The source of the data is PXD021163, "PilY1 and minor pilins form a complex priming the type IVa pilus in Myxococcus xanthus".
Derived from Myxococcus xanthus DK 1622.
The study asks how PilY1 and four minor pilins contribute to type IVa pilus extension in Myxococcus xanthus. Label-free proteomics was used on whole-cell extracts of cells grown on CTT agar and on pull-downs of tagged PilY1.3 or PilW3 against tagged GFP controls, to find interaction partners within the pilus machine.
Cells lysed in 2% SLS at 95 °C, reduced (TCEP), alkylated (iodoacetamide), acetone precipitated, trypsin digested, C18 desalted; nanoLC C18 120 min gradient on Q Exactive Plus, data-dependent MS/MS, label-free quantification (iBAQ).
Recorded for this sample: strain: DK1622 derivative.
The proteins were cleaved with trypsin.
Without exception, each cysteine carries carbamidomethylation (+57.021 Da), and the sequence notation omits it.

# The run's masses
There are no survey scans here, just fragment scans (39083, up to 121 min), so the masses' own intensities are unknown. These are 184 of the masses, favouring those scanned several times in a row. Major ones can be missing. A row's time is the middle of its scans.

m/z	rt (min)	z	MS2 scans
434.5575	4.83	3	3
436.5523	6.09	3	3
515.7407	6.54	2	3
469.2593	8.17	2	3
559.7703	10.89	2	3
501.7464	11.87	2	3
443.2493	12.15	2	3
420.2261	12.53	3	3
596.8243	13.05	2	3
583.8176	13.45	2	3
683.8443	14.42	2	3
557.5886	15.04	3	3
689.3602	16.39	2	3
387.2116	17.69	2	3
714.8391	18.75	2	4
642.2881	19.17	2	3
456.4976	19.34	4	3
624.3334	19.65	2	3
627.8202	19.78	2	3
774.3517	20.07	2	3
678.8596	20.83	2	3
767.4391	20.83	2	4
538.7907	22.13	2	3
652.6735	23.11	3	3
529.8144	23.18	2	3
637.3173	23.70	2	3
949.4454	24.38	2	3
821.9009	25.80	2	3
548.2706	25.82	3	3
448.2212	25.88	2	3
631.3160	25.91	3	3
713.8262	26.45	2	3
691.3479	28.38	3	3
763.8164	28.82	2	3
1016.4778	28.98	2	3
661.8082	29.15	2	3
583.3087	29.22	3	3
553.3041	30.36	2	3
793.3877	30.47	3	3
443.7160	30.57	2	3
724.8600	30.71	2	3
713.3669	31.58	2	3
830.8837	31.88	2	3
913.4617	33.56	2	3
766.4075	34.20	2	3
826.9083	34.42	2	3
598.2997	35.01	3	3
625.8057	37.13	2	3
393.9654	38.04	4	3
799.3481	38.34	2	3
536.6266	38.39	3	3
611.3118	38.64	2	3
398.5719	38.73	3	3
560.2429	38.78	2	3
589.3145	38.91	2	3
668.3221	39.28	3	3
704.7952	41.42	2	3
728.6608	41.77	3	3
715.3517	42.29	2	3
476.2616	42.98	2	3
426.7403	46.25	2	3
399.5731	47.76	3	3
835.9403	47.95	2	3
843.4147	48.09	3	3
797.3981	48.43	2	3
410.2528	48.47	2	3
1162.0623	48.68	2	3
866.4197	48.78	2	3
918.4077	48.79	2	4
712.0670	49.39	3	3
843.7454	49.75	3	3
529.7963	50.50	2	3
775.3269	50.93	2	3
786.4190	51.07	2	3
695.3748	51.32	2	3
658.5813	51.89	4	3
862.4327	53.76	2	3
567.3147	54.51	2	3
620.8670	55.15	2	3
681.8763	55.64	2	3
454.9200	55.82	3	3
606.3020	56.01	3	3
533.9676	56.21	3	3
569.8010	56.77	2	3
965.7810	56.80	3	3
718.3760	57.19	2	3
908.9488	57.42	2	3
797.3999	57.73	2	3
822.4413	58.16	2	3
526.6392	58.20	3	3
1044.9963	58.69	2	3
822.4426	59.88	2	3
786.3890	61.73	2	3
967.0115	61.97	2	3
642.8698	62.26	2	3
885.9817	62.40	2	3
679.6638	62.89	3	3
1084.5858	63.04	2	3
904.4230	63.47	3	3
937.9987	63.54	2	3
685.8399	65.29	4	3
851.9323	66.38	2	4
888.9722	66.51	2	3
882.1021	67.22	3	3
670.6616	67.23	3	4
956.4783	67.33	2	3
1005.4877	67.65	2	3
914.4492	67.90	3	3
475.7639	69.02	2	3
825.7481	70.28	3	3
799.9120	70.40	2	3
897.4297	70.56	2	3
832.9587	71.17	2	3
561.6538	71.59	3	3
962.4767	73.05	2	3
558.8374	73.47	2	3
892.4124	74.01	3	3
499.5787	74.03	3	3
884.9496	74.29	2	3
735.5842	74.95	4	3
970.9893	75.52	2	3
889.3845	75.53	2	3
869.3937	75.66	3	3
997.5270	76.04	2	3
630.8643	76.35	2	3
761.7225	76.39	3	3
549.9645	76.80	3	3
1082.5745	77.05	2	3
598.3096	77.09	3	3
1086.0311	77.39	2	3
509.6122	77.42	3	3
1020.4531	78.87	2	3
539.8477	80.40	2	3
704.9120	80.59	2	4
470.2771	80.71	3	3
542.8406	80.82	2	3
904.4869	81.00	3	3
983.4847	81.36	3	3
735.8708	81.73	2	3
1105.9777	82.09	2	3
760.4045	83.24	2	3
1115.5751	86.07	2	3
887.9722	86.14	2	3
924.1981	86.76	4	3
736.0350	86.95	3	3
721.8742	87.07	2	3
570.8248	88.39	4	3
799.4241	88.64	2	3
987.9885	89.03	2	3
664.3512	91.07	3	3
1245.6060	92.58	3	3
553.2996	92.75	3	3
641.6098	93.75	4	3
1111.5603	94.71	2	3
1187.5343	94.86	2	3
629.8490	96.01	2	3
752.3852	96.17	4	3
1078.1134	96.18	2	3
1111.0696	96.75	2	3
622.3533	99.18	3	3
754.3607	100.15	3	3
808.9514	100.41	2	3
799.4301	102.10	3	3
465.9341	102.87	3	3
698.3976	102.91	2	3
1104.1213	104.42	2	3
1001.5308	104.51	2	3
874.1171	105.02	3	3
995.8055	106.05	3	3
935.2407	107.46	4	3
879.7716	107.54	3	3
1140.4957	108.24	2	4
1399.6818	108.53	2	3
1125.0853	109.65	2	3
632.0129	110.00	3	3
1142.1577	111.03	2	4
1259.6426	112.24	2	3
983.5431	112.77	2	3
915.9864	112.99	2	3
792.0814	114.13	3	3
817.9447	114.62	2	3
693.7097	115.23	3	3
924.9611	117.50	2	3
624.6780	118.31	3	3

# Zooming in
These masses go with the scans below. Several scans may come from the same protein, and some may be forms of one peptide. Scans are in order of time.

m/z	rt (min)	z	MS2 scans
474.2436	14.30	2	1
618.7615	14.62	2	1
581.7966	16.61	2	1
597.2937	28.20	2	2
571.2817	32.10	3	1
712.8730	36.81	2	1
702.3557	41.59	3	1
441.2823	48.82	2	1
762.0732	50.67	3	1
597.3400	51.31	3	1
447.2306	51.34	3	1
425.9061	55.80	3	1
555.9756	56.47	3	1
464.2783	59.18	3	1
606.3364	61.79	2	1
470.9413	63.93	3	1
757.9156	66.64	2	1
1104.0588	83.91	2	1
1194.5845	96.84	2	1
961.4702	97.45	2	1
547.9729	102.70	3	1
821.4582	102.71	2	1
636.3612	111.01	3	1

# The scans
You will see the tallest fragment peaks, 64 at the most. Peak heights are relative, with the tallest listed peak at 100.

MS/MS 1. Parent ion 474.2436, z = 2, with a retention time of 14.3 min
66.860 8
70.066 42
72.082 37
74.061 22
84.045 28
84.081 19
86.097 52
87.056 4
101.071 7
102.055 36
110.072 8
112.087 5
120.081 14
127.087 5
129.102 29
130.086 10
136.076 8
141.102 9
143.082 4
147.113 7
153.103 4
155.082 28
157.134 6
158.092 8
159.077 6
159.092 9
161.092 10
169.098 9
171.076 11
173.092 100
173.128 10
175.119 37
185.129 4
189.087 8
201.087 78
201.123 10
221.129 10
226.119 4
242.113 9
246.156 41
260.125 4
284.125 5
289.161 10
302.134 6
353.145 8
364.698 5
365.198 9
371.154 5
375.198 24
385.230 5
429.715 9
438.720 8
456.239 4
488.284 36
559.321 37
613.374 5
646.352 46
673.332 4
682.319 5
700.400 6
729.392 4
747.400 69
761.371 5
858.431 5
Marked peaks: 173.092: a_2 | 201.087: b_2 | 747.400: y_7 | 86.097: L/I immonium | 646.352: y_6 | 246.156: y_2 | 175.119: y_1 | 559.321: y_5 | 488.284: y_4 | 102.055: E immonium | 84.045: E-H2O immonium | 375.198: y_3 | 74.061: T immonium | 171.076: int(TS-H2O) | 161.092: int(TS-CO) | 429.715: y_8-H2O(2+) | 365.198: y_7-H2O(2+) | 242.113: int(TSA-H2O) | 189.087: int(TS) | 158.092: y_1-NH3 | 438.720: y_8(2+) | 157.134: int(AL-CO) | 302.134: b_3 | 159.077: int(SA) | 112.087: R-NH3 immonium | 371.154: b_4-H2O | 858.431: y_8-H2O | 284.125: b_3-H2O | 729.392: y_7-H2O | 260.125: int(TSA) | 185.129: int(AL)
Call: AETSALEAR - 99%

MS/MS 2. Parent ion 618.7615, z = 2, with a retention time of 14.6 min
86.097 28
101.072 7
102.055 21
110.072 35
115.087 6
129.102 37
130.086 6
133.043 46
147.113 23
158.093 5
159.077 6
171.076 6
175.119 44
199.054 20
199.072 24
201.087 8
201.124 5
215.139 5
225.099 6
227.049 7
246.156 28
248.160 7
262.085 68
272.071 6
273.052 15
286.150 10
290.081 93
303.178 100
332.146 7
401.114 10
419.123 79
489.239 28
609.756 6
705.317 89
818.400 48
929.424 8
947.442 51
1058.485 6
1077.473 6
Marked peaks: 303.178: y_2 | 290.081: b_2 | 705.317: y_6 | 419.123: b_3 | 262.085: a_2 | 947.442: y_8 | 818.400: y_7 | 133.043: a_1 | 175.119: y_1 | 86.097: L/I immonium | 489.239: y_4 | 102.055: E immonium | 286.150: y_2-NH3 | 401.114: b_3-H2O | 201.087: int(EA) | 929.424: y_8-H2O | 101.072: Q immonium | 272.071: b_2-H2O | 609.756: precursor-H2O(2+) | 1058.485: y_9-H2O | 201.124: int(LS) | 158.093: y_1-NH3
Call: CEELSEADQR - 99%

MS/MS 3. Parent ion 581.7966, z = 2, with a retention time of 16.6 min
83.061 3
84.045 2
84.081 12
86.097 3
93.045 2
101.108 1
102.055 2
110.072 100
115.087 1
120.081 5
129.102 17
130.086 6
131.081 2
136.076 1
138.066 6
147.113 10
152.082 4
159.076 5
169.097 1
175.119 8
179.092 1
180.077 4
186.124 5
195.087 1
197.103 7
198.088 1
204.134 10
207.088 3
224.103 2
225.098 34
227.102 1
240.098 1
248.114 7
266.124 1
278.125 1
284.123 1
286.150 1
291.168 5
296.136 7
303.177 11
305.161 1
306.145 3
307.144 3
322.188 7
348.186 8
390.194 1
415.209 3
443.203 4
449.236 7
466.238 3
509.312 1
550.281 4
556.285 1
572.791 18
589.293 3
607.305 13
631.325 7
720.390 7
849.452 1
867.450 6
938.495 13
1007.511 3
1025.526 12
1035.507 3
Marked peaks: 110.072: H immonium | 225.098: b_2 | 572.791: precursor-H2O(2+) | 129.102: y_1-H2O | 938.495: y_10 | 607.305: y_7 | 1025.526: y_11 | 84.081: K-NH3 immonium | 147.113: y_1 | 204.134: y_2 | 348.186: y_4 | 449.236: y_5 | 296.136: b_3 | 720.390: y_8 | 197.103: a_2 | 130.086: y_1-NH3 | 867.450: y_9 | 291.168: y_3 | 120.081: F immonium | 186.124: y_2-H2O | 159.076: int(SA) | 443.203: b_4 | 550.281: y_6 | 86.097: L/I immonium | 415.209: a_4 | 207.088: b_2-H2O | 306.145: int(SAF) | 589.293: y_7-H2O | 1007.511: y_11-H2O | 131.081: int(SA-CO) | 556.285: b_5 | 278.125: b_3-H2O | 101.108: K immonium | 849.452: y_9-H2O
Call: HSAFLGTTGSGK - 99%

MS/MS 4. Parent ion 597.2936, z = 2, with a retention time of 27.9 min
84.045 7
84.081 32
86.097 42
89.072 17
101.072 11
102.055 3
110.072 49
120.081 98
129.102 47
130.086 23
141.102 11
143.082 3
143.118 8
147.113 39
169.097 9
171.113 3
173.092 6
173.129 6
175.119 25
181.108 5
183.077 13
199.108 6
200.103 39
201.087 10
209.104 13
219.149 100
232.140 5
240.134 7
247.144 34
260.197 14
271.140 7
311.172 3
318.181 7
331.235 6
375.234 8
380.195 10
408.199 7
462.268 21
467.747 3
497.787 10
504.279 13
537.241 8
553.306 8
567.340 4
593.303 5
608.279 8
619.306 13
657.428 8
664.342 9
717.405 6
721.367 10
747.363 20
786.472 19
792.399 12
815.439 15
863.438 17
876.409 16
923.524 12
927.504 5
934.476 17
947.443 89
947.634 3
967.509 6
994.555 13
Marked peaks: 219.149: a_2 | 120.081: F immonium | 947.443: y_8 | 86.097: L/I immonium | 247.144: b_2 | 175.119: y_1 | 747.363: y_6 | 876.409: y_7 | 504.279: y_4 | 619.306: y_5 | 183.077: int(AE-H2O) | 101.072: Q immonium | 201.087: int(AE) | 375.234: y_3 | 143.118: int(VA-CO) | 318.181: b_3 | 84.045: E-H2O immonium | 173.092: int(AE-CO) | 102.055: E immonium | 171.113: int(VA)
Call: FVAEQDESLR - 99%

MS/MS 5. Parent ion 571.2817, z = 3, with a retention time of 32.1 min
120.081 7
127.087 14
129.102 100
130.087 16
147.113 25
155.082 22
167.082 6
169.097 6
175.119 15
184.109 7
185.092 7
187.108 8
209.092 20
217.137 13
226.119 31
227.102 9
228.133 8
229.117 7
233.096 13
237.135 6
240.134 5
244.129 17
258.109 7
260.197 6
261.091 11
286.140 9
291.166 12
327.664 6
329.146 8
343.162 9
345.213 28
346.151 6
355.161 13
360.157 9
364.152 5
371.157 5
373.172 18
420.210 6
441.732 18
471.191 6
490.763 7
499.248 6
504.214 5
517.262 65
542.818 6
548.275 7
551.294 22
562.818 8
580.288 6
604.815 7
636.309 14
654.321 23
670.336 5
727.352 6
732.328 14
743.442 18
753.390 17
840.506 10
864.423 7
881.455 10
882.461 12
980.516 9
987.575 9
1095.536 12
Marked peaks: 129.102: y_1-H2O | 517.262: y_5 | 226.119: b_2-H2O | 147.113: y_1 | 654.321: y_6 | 373.172: b_3 | 753.390: y_7 | 244.129: b_2 | 130.087: y_1-NH3 | 732.328: b_6 | 636.309: y_6-H2O | 355.161: b_3-H2O | 233.096: int(EM-CO) | 291.166: y_3 | 1095.536: y_10 | 261.091: int(EM) | 881.455: y_8 | 360.157: int(MLD) | 980.516: y_9 | 343.162: int(DVQ) | 227.102: b_2-NH3 | 228.133: int(VQ) | 864.423: y_8-NH3 | 229.117: int(LD) | 548.275: y_10(2+) | 490.763: y_9(2+) | 604.815: y_11(2+) | 237.135: int(VH) | 499.248: y_5-H2O | 420.210: y_4 | 327.664: y_6(2+) | 670.336: y_12(2+) | 504.214: b_4 | 371.157: int(PEGS)
Call: DKEMLDVQVHPEGSK - 99%

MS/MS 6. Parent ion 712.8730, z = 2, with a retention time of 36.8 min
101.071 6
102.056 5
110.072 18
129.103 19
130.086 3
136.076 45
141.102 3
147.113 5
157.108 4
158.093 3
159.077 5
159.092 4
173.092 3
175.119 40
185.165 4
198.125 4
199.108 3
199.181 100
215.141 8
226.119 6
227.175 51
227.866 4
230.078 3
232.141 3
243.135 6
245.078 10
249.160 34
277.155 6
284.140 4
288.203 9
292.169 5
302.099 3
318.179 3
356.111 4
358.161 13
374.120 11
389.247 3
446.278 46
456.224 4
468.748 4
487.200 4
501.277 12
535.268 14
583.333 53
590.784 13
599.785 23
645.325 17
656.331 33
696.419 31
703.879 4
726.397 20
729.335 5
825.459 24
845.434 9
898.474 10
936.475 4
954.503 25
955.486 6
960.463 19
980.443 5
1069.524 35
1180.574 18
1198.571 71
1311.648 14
Marked peaks: 199.181: a_2 | 1198.571: y_10 | 583.333: y_5 | 227.175: b_2 | 446.278: y_4 | 175.119: y_1 | 1069.524: y_9 | 656.331: y_11(2+) | 696.419: y_6 | 954.503: y_8 | 825.459: y_7 | 599.785: y_10(2+) | 1180.574: y_10-H2O | 110.072: H immonium | 1311.648: y_11 | 535.268: y_9(2+) | 358.161: int(LED) | 590.784: y_10-H2O(2+) | 374.120: int(EDE) | 245.078: int(ED) | 288.203: y_2 | 215.141: int(TI) | 243.135: int(LE) | 102.056: E immonium | 159.077: int(GT) | 729.335: b_6 | 936.475: y_8-H2O | 487.200: int(LEDE) | 468.748: y_8-H2O(2+) | 157.108: y_1-H2O | 356.111: int(EDE-H2O) | 703.879: precursor-H2O(2+) | 158.093: y_1-NH3 | 389.247: y_3
Call: ILEDEELHGTIR - 99%

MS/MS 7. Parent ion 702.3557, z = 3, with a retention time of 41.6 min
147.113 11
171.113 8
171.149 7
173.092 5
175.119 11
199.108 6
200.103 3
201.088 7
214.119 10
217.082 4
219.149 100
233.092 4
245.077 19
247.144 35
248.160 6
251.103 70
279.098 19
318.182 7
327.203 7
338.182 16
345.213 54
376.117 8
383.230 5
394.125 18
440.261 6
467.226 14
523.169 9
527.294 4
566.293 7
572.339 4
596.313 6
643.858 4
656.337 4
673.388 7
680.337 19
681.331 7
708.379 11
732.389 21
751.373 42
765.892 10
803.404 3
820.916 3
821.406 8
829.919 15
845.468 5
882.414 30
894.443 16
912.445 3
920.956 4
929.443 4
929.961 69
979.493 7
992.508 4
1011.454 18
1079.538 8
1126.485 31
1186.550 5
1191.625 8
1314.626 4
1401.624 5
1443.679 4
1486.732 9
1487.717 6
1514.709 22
Marked peaks: 219.149: a_2 | 929.961: y_17(2+) | 345.213: y_3 | 247.144: b_2 | 245.077: int(DE) | 894.443: y_16(2+) | 829.919: y_15(2+) | 708.379: y_13(2+) | 147.113: y_1 | 765.892: y_14(2+) | 821.406: y_15-NH3(2+) | 171.113: int(VA) | 673.388: y_7 | 318.182: b_3 | 327.203: y_3-H2O | 201.088: int(AE) | 979.493: y_18(2+) | 199.108: int(PT) | 248.160: y_2 | 173.092: int(AE-CO) | 643.858: y_12(2+) | 217.082: int(ES) | 572.339: y_6 | 527.294: int(LRQE) | 820.916: y_15-H2O(2+)
Call: FVAEQDESLRQETGGLPTK - 99%
Probable second peptide in the scan: DYDEMANVEYR (2+, m/z 702.79): 175.119: y_1 | 279.098: b_2 | 338.182: y_2 | 394.125: b_3 | 467.226: y_3 | 523.169: b_4 | 566.293: y_4 | 680.337: y_5 | 751.373: y_6 | 882.414: y_7 | 1011.454: y_8 | 1126.485: y_9

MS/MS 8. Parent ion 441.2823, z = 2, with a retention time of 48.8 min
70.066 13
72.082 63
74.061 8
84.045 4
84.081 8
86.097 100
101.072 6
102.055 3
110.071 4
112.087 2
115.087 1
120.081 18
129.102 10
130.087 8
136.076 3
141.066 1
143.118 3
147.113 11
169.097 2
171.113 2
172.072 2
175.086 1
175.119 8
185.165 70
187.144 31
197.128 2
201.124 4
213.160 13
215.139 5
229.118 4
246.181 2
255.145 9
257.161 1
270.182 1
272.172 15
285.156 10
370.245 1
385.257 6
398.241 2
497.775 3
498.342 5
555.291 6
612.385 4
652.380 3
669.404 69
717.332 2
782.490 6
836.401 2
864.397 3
Marked peaks: 86.097: L/I immonium | 185.165: a_2 | 669.404: y_6 | 72.082: V immonium | 272.172: y_2 | 213.160: b_2 | 70.066: P immonium | 285.156: int(IGN) | 255.145: y_2-NH3 | 175.119: y_1 | 385.257: y_3 | 782.490: y_7 | 498.342: y_4 | 612.385: y_5 | 143.118: int(IG-CO) | 652.380: y_6-NH3 | 171.113: int(IG) | 398.241: int(IGNL) | 112.087: R-NH3 immonium | 172.072: int(GN) | 270.182: b_3
Call: VIGNLIPR - 99%

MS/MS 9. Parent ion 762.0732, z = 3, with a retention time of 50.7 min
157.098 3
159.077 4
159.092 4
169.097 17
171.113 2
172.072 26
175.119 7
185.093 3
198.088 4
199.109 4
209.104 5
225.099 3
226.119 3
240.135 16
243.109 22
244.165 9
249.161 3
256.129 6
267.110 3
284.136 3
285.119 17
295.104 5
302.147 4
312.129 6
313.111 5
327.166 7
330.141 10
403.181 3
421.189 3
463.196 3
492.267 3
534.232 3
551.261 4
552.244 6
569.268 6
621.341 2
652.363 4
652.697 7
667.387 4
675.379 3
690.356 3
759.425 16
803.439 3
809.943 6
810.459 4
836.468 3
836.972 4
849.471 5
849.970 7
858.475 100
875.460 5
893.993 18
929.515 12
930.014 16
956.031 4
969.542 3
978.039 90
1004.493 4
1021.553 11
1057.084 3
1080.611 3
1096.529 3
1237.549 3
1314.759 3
Marked peaks: 858.475: y_16(2+) | 978.039: y_19(2+) | 172.072: b_2 | 243.109: b_3 | 893.993: y_17(2+) | 169.097: int(PA) | 930.014: y_18(2+) 13C | 759.425: y_14(2+) | 240.135: int(PAA) | 929.515: y_18(2+) | 1021.553: y_20(2+) | 330.141: b_4 | 175.119: y_1 | 849.970: y_16-NH3(2+) | 327.166: int(ASPA) | 552.244: b_7-NH3 | 312.129: b_4-H2O | 256.129: int(ASP) | 569.268: b_7 | 809.943: y_15(2+) | 849.471: y_16-H2O(2+) | 313.111: b_4-NH3 | 551.261: b_7-H2O | 667.387: y_12(2+) | 159.077: int(AS) | 199.109: int(PT) | 302.147: a_4 | 1080.611: y_10 | 1057.084: y_21(2+) | 225.099: b_3-H2O | 157.098: int(SP-CO) | 185.093: int(SP) | 171.113: int(PT-CO)
Call: GNASPAAPTPSPRPPETLTGPLR - 99%

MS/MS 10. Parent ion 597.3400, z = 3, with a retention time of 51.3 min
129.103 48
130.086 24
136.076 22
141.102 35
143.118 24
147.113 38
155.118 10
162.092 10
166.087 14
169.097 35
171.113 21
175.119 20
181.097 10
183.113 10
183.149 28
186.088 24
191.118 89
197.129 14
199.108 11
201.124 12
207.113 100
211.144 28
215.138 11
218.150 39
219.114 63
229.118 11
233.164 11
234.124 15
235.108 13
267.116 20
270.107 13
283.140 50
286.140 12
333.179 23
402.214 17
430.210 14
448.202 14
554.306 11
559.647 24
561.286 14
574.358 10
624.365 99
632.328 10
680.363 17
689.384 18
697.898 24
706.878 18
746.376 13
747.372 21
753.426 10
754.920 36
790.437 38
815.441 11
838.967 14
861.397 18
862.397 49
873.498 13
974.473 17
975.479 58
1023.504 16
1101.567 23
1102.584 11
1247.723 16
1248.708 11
Marked peaks: 624.365: y_12(2+) | 283.140: int(PAN) | 129.103: y_1-H2O | 218.150: y_2 | 147.113: y_1 | 790.437: y_15(2+) | 754.920: y_14(2+) | 183.149: a_2 | 211.144: b_2 | 130.086: y_1-NH3 | 697.898: y_13(2+) | 559.647: y_16(3+) | 689.384: y_13-NH3(2+) | 1247.723: y_12 | 838.967: y_16(2+) | 430.210: int(PANF) | 201.124: y_2-NH3 | 753.426: b_7
Call: LPANFPLQRPQGPGVAK - 99%
Probable second peptide in the scan: AFLDNALDGEK (2+, m/z 596.80): 219.114: b_2 | 333.179: y_3 | 448.202: y_4 | 561.286: y_5 | 632.328: y_6 | 861.397: y_8 | 974.473: y_9

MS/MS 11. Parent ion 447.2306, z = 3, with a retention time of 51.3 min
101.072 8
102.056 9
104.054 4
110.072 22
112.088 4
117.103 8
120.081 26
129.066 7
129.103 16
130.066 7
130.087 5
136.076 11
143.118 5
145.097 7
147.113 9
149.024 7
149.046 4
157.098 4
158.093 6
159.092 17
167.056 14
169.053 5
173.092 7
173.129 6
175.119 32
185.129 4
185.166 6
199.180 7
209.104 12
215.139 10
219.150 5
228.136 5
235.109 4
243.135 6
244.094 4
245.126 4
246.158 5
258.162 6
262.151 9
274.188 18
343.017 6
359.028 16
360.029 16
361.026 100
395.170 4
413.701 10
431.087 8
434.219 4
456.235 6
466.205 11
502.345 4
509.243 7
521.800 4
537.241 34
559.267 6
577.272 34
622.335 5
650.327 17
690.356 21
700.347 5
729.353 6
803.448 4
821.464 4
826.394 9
Marked peaks: 537.241: b_6 | 577.272: y_4 | 175.119: y_1 | 110.072: H immonium | 690.356: y_5 | 650.327: b_7 | 159.092: W immonium | 209.104: b_2 | 466.205: b_5 | 102.056: E immonium | 262.151: y_2 | 158.093: y_1-NH3 | 559.267: y_4-H2O | 622.335: a_7 | 803.448: y_6 | 395.170: b_4 | 112.088: R-NH3 immonium | 245.126: y_2-NH3
Call: HAGEAALLEWSR - 99%

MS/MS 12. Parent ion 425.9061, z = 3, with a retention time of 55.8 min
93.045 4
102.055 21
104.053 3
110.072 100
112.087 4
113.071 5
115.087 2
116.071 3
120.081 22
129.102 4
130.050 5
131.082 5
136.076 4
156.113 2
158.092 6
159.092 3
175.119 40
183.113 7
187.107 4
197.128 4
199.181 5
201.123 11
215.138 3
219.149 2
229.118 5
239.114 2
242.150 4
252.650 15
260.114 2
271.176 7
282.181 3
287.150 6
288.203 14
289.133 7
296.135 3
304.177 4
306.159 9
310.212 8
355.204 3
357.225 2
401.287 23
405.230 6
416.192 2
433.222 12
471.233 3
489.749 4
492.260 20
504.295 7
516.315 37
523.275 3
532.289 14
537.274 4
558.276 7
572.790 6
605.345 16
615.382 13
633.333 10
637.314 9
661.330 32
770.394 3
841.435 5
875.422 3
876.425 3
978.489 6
Marked peaks: 175.119: y_1 | 516.315: y_4 | 661.330: b_5 | 401.287: y_3 | 120.081: F immonium | 102.055: E immonium | 288.203: y_2 | 532.289: b_4 | 615.382: y_5 | 433.222: b_3 | 633.333: a_5 | 504.295: a_4 | 271.176: y_2-NH3 | 158.092: y_1-NH3 | 287.150: b_2-NH3 | 304.177: b_2 | 112.087: R-NH3 immonium | 875.422: b_7 | 876.425: b_7 13C | 416.192: b_3-NH3
Call: FREVEVDLLR - 99%
Probable second peptide in the scan: GTHHAWRGGLAEHILSVMR (5+, m/z 426.43): 296.135: b_3 | 306.159: y_2 | 405.230: y_3 | 492.260: y_4 | 605.345: y_5

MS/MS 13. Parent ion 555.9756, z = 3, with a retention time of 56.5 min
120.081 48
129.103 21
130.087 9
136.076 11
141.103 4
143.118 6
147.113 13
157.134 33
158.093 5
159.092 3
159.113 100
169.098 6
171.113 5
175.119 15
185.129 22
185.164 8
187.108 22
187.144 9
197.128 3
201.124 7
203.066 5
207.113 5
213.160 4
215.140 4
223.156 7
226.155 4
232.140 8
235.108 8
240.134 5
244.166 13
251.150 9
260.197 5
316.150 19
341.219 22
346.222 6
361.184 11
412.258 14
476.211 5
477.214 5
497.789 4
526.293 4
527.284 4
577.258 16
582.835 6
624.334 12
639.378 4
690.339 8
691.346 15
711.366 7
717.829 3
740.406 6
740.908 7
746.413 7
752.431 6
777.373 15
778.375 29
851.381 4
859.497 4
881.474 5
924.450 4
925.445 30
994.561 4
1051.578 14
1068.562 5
Marked peaks: 159.113: a_2 | 187.108: b_2 | 341.219: y_3 | 129.103: y_1-H2O | 316.150: int(SDI) | 1051.578: y_10 | 412.258: y_4 | 244.166: y_2 | 147.113: y_1 | 624.334: y_6 | 130.087: y_1-NH3 | 740.908: y_14(2+) 13C | 740.406: y_14(2+) | 752.431: y_7 | 582.835: y_11(2+) | 169.098: b_2-H2O | 881.474: y_8 | 171.113: y_3(2+) | 226.155: y_2-H2O | 526.293: y_10(2+) | 994.561: y_9 | 527.284: y_5 | 639.378: y_12(2+)
Call: SVSDILGLEKPDAPPK - 99%
Probable second peptide in the scan: ALFSLTDEGR (2+, m/z 554.79): 175.119: y_1 | 185.129: b_2 | 232.140: y_2 | 361.184: y_3 | 476.211: y_4 | 577.258: y_5 | 690.339: y_6 | 777.373: y_7

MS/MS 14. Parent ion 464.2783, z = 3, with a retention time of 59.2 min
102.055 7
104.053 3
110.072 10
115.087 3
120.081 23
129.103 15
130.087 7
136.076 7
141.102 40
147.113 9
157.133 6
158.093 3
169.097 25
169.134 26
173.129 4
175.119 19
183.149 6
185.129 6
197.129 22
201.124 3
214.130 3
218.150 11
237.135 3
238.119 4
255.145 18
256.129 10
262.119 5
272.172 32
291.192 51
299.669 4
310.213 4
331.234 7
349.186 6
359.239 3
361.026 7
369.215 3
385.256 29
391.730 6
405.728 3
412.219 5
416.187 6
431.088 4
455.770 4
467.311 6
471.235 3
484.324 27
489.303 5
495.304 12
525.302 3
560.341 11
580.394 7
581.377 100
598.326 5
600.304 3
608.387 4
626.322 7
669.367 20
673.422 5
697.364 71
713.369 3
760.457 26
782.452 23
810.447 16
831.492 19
Marked peaks: 581.377: y_5 | 697.364: b_7 | 291.192: y_5(2+) | 272.172: y_2 | 385.256: y_3 | 484.324: y_4 | 169.134: int(PV-CO) | 782.452: a_8 | 197.129: int(PV) | 669.367: a_7 | 175.119: y_1 | 255.145: y_2-NH3 | 810.447: b_8 | 626.322: b_6 | 349.186: b_7(2+) | 157.133: int(LA-CO) | 185.129: int(LA) | 416.187: b_4 | 310.213: int(IPV) | 158.093: y_1-NH3 | 405.728: b_8(2+) | 214.130: int(GR)
Call: SDGRPLAIPVIPR - 99%

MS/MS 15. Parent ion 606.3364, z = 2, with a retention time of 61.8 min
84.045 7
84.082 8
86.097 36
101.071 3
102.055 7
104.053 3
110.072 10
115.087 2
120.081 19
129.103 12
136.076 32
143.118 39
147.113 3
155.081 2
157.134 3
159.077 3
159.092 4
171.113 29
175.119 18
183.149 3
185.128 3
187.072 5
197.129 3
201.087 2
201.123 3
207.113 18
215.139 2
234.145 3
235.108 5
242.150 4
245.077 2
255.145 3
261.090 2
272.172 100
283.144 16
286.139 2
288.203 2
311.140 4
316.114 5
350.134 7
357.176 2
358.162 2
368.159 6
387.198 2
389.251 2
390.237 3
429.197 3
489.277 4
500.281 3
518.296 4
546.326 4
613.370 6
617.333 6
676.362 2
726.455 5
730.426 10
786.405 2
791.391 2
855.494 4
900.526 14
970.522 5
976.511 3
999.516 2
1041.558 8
Marked peaks: 272.172: y_2 | 143.118: a_2 | 86.097: L/I immonium | 171.113: b_2 | 175.119: y_1 | 1041.558: y_9 | 84.045: E-H2O immonium | 102.055: E immonium | 613.370: y_5 | 187.072: int(AD) | 316.114: int(ADE) | 726.455: y_6 | 970.522: y_8 | 855.494: y_7 | 242.150: b_3 | 429.197: int(ADEL) | 255.145: y_2-NH3 | 159.077: int(AD-CO) | 500.281: y_4 | 358.162: int(DEL) | 357.176: b_4 | 245.077: int(DE) | 286.139: int(VAD) | 387.198: y_3
Call: AVADELLLDPR - 99%
Probable second peptide in the scan: LFHFDYAEDSAETIR (3+, m/z 605.28): 288.203: y_2 | 389.251: y_3 | 518.296: y_4 | 676.362: y_6 | 791.391: y_7

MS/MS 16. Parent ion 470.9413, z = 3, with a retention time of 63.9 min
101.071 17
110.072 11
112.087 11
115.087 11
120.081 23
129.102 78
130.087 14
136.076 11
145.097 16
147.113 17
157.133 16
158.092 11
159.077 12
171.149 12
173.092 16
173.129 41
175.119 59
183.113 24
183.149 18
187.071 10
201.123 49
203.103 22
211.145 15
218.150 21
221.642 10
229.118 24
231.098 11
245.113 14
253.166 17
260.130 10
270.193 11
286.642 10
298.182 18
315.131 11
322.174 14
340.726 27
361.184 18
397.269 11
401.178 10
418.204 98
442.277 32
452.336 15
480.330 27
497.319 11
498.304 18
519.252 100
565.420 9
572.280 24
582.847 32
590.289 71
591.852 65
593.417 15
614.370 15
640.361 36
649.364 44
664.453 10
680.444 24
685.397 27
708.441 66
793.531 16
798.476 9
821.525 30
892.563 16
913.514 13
Marked peaks: 519.252: y_5 | 418.204: y_4 | 590.289: y_6 | 708.441: b_6 | 591.852: y_11(2+) | 175.119: y_1 | 201.123: a_2 | 649.364: y_12(2+) | 640.361: y_12-H2O(2+) | 582.847: y_11-H2O(2+) | 821.525: b_7 | 480.330: int(LRPL) | 572.280: y_6-H2O | 680.444: a_6 | 229.118: b_2 | 183.149: int(PL-CO) | 498.304: b_4 | 361.184: y_3 | 298.182: b_5(2+) | 173.092: int(AT) | 145.097: int(AT-CO) | 793.531: a_7 | 892.563: b_8 | 211.145: int(PL) | 913.514: y_9 | 159.077: int(TG) | 112.087: R-NH3 immonium | 158.092: y_1-NH3 | 270.193: int(LR) | 286.642: y_6-H2O(2+) | 187.071: int(GE) | 401.178: y_4-NH3 | 260.130: y_5(2+)
Call: LDLRPLLATGGER - 99%

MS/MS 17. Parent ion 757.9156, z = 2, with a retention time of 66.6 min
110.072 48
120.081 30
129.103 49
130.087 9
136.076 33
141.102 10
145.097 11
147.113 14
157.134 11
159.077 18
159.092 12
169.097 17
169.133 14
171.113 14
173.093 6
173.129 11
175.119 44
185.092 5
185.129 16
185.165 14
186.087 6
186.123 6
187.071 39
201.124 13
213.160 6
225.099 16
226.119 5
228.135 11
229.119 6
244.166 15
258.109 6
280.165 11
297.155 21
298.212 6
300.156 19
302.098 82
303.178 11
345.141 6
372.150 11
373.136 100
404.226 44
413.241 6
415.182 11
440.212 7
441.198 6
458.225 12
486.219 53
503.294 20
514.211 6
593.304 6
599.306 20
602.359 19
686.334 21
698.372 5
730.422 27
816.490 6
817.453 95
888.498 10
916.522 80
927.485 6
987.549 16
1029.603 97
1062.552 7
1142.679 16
Marked peaks: 1029.603: y_9 | 817.453: y_7 | 916.522: y_8 | 175.119: y_1 | 404.226: y_3 | 730.422: y_6 | 503.294: y_4 | 602.359: y_5 | 300.156: int(DAI) | 1142.679: y_10 | 372.150: b_4 | 303.178: y_2 | 258.109: int(ADA) | 413.241: int(DAIL) | 298.212: int(AIL) | 186.087: b_2
Call: NADAILVSQVVTQR with an M+1 precursor - 90%

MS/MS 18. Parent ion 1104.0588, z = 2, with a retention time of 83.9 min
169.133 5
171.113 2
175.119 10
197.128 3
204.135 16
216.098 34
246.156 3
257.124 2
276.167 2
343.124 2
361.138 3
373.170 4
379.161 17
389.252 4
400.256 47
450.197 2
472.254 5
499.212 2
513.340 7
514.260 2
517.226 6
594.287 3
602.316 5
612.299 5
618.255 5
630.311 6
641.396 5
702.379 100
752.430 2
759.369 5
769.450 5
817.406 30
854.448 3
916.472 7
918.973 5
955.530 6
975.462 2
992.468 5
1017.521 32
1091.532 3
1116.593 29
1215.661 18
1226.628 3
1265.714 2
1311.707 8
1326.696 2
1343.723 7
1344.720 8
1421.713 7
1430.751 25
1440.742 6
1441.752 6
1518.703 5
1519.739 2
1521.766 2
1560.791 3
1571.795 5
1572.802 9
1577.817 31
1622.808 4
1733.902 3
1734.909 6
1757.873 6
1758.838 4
Marked peaks: 702.379: y_6 | 1017.521: y_9 | 1577.817: y_14 | 817.406: y_7 | 1116.593: y_10 | 1430.751: y_13 | 1215.661: y_11 | 175.119: y_1 | 1344.720: y_12 13C | 1343.723: y_12 | 916.472: y_8 | 630.311: b_7 | 992.468: b_10 | 612.299: b_7-H2O | 602.316: a_7 | 759.369: b_8-H2O | 389.252: y_3 | 373.170: int(SEGV) | 1560.791: y_14-NH3 | 1091.532: b_11 | 1733.902: y_16 | 361.138: int(GSSE) | 1326.696: y_12-NH3 | 276.167: y_2 | 171.113: b_2
Call: IGSSEGVFSQVVTVDPSELTR - 99%
Probable second peptide in the scan: SQYANAMEGDALWQQLPVGK (2+, m/z 1103.53): 204.135: y_2 | 216.098: b_2 | 379.161: b_3 | 400.256: y_4 | 450.197: b_4 | 513.340: y_5 | 641.396: y_6 | 1311.707: y_12 | 1440.742: y_13 | 1571.795: y_14

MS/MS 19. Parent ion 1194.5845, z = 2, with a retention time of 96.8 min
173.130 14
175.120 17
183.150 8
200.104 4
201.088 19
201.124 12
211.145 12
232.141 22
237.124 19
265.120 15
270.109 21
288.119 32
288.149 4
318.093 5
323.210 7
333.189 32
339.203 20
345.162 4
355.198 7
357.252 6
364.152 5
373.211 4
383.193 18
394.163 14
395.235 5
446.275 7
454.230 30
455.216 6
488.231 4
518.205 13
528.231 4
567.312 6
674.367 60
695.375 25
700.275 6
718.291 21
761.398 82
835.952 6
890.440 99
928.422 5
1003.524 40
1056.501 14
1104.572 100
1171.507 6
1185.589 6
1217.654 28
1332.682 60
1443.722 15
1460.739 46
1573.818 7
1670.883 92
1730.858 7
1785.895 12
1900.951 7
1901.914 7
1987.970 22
Marked peaks: 1104.572: y_10 | 890.440: y_8 | 1670.883: y_15 | 761.398: y_7 | 1332.682: y_12 | 674.367: y_6 | 1460.739: y_13 | 1003.524: y_9 | 288.119: b_3 | 333.189: y_3 | 454.230: int(DPLQ) | 1217.654: y_11 | 232.141: y_2 | 1987.970: y_18 | 270.109: b_3-H2O | 718.291: b_7 | 339.203: int(PLQ) | 201.088: b_2 | 383.193: b_4-H2O | 175.120: y_1 | 1443.722: y_13-NH3 | 173.130: int(SL-CO) | 211.145: int(PL) | 201.124: int(SL) | 1785.895: y_16 | 183.150: int(PL-CO) | 1573.818: y_14 | 446.275: y_4 | 1900.951: y_17 | 835.952: y_15(2+) | 567.312: int(PLQDI) | 700.275: b_7-H2O | 1185.589: precursor-H2O(2+) | 1171.507: b_11 | 928.422: b_9 | 318.093: int(SDD) | 488.231: b_5
Call: AESLSDDPLQDITIESPMLTGR - 99%

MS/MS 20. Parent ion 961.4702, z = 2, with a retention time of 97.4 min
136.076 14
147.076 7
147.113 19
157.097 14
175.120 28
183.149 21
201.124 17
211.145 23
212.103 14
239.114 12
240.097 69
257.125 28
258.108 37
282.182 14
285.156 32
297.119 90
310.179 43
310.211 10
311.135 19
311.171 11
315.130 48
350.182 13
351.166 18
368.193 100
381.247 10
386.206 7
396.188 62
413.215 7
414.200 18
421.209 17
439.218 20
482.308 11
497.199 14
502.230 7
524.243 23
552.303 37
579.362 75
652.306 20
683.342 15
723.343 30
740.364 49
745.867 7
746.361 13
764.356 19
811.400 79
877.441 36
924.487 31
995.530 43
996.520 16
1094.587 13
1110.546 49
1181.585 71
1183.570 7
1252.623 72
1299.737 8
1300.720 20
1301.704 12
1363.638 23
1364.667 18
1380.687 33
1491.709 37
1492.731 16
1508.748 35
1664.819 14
Marked peaks: 297.119: b_3-H2O | 811.400: y_7 | 1252.623: y_12 | 1181.585: y_11 | 240.097: b_2-H2O | 396.188: b_4-H2O | 740.364: y_6 | 1110.546: y_10 | 315.130: b_3 | 995.530: y_9 | 310.179: y_2 | 552.303: y_4 | 1491.709: y_14-NH3 | 258.108: b_2 | 1508.748: y_14 | 1380.687: y_13 | 285.156: int(QGV) | 924.487: y_8 | 723.343: b_7-H2O | 257.125: int(QQ) | 524.243: b_5-H2O | 1363.638: y_13-NH3 | 439.218: y_3 | 652.306: b_6-H2O | 147.113: y_1 | 414.200: b_4 | 421.209: y_3-H2O | 683.342: y_5 | 157.097: int(GV) | 136.076: Y immonium | 1664.819: y_16 | 746.361: y_14-NH3(2+) | 413.215: int(QGVQ) | 386.206: a_4 | 745.867: y_14-H2O(2+)
Call: EQGVQQAADAIAGMLEYK - 99%

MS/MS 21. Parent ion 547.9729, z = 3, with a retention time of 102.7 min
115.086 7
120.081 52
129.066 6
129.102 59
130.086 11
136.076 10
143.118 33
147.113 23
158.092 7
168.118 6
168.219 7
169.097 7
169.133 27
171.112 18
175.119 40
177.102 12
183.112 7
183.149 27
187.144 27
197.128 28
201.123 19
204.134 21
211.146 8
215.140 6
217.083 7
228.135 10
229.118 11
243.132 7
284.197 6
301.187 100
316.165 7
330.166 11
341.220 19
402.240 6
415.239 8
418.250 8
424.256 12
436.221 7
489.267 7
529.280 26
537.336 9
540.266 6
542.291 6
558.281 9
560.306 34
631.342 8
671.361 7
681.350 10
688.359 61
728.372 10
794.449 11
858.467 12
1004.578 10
Marked peaks: 301.187: y_3 | 688.359: y_8 | 129.102: y_1-H2O | 560.306: y_6 | 147.113: y_1 | 204.134: y_2 | 201.123: a_2 | 341.220: int(LGLG) | 858.467: y_10 | 330.166: int(ISE) | 130.086: y_1-NH3 | 229.118: b_2 | 228.135: int(GLG) | 558.281: b_5 | 631.342: y_7 | 489.267: y_5 | 671.361: b_6 | 540.266: b_5-H2O | 284.197: int(LLG)
Call: LDISELLGLGAASTPGK - 99%

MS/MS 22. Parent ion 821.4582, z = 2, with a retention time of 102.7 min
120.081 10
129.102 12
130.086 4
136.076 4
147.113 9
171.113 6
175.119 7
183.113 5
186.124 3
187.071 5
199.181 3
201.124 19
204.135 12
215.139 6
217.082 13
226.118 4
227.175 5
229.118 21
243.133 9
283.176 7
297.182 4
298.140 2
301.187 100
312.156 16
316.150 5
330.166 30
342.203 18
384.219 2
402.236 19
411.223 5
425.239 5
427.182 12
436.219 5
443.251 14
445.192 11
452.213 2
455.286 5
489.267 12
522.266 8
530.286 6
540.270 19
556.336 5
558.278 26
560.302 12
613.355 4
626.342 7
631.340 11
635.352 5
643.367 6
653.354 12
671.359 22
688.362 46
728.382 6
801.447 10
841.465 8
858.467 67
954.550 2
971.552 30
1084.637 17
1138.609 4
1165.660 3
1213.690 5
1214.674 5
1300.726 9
Same neutral mass as scan 21, in a different charge state and at about the same time. Recurring here: that scan's y_1, y_2, y_3, y_5, y_6, y_7, y_8 and y_10.
Marked peaks: 301.187: y_3 | 858.467: y_10 | 688.362: y_8 | 330.166: int(ISE) | 971.552: y_11 | 558.278: b_5 | 671.359: b_6 | 229.118: b_2 | 540.270: b_5-H2O | 402.236: y_4 | 201.124: a_2 | 342.203: b_3 | 1084.637: y_12 | 312.156: int(ISE-H2O) | 443.251: int(ISEL) | 217.082: int(SE) | 489.267: y_5 | 204.135: y_2 | 653.354: b_6-H2O | 560.302: y_6 | 129.102: y_1-H2O | 631.340: y_7 | 445.192: int(DISE) | 801.447: y_9 | 243.133: int(EL) | 147.113: y_1 | 841.465: b_8 | 283.176: y_3-H2O | 215.139: int(EL-CO) | 171.113: int(LG) | 530.286: a_5 | 643.367: a_6 | 1213.690: y_13 | 227.175: int(LL) | 411.223: b_4-H2O | 316.150: int(DIS) | 130.086: y_1-NH3 | 199.181: int(LL-CO) | 186.124: y_2-H2O | 298.140: int(DIS-H2O) | 954.550: b_9
Call: LDISELLGLGAASTPGK - 99%

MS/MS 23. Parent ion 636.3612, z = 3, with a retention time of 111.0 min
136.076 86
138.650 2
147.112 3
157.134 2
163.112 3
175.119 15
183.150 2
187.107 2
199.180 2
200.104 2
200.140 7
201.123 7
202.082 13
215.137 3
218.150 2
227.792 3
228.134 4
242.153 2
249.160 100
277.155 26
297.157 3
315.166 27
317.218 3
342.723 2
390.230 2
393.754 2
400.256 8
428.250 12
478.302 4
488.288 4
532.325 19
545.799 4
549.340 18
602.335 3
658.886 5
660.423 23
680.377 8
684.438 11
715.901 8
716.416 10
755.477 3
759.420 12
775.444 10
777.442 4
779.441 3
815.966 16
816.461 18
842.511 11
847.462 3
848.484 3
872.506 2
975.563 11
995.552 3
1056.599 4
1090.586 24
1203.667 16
Marked peaks: 249.160: a_2 | 136.076: Y immonium | 315.166: int(LSN) | 277.155: b_2 | 1090.586: y_9 | 660.423: y_5 | 532.325: y_4 | 816.461: y_14(2+) 13C | 1203.667: y_10 | 815.966: y_14(2+) | 175.119: y_1 | 202.082: int(SN) | 428.250: int(ILSN) | 759.420: y_13(2+) | 975.563: y_8 | 775.444: y_6 | 715.901: y_12(2+) | 200.140: int(NL-CO) | 201.123: int(LS) | 658.886: y_11(2+) | 228.134: int(NL) | 545.799: y_9(2+) | 488.288: y_8(2+) | 297.157: int(LSN-H2O) | 602.335: y_10(2+) | 872.506: y_15(2+)
Call: YILSNLIDSLDKPFIR - 99%

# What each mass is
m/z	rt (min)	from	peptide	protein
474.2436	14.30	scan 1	AETSALEAR	Helicase HerA central domain-containing protein (Q1DBY0)
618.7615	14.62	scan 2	CEELSEADQR	Helicase HerA central domain-containing protein (Q1DBY0)
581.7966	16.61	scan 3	HSAFLGTTGSGK	Helicase HerA central domain-containing protein (Q1DBY0)
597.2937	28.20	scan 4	FVAEQDESLR	Helicase HerA central domain-containing protein (Q1DBY0)
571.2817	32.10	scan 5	DKEMLDVQVHPEGSK	Helicase HerA central domain-containing protein (Q1DBY0)
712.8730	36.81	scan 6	ILEDEELHGTIR	Helicase HerA central domain-containing protein (Q1DBY0)
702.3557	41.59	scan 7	FVAEQDESLRQETGGLPTK	Helicase HerA central domain-containing protein (Q1DBY0)
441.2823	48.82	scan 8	VIGNLIPR	Helicase HerA central domain-containing protein (Q1DBY0)
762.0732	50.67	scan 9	GNASPAAPTPSPRPPETLTGPLR	Helicase HerA central domain-containing protein (Q1DBY0)
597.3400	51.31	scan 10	LPANFPLQRPQGPGVAK	Helicase HerA central domain-containing protein (Q1DBY0)
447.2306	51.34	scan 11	HAGEAALLEWSR	Helicase HerA central domain-containing protein (Q1DBY0)
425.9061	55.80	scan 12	FREVEVDLLR	Helicase HerA central domain-containing protein (Q1DBY0)
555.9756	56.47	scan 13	SVSDILGLEKPDAPPK	Helicase HerA central domain-containing protein (Q1DBY0)
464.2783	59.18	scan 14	SDGRPLAIPVIPR	Helicase HerA central domain-containing protein (Q1DBY0)
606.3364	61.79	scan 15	AVADELLLDPR	Helicase HerA central domain-containing protein (Q1DBY0)
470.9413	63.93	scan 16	LDLRPLLATGGER	Helicase HerA central domain-containing protein (Q1DBY0)
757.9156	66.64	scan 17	NADAILVSQVVTQR with an M+1 precursor	kamE
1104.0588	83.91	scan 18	IGSSEGVFSQVVTVDPSELTR	Helicase HerA central domain-containing protein (Q1DBY0)
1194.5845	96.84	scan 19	AESLSDDPLQDITIESPMLTGR	Helicase HerA central domain-containing protein (Q1DBY0)
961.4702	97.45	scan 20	EQGVQQAADAIAGMLEYK	Helicase HerA central domain-containing protein (Q1DBY0)
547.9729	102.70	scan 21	LDISELLGLGAASTPGK	Helicase HerA central domain-containing protein (Q1DBY0)
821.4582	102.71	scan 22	LDISELLGLGAASTPGK	Helicase HerA central domain-containing protein (Q1DBY0)
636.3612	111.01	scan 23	YILSNLIDSLDKPFIR	Helicase HerA central domain-containing protein (Q1DBY0)

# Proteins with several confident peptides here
- Scans 1, 2, 3, 4, 5, 6, 7, 8, 9, 10, 11, 12, 13, 14, 15, 16, 18, 19, 20, 21, 22 and 23: 21 peptides of Helicase HerA central domain-containing protein (MXAN_1591, Q1DBY0). These scans cover residues 109-124, 157-189, 211-228, 397-413, 476-490, 573-584, 594-609, 661-669, 688-709, 725-780, 846-858, 869-886, 922-940 and 954-983 of its 1161 residues.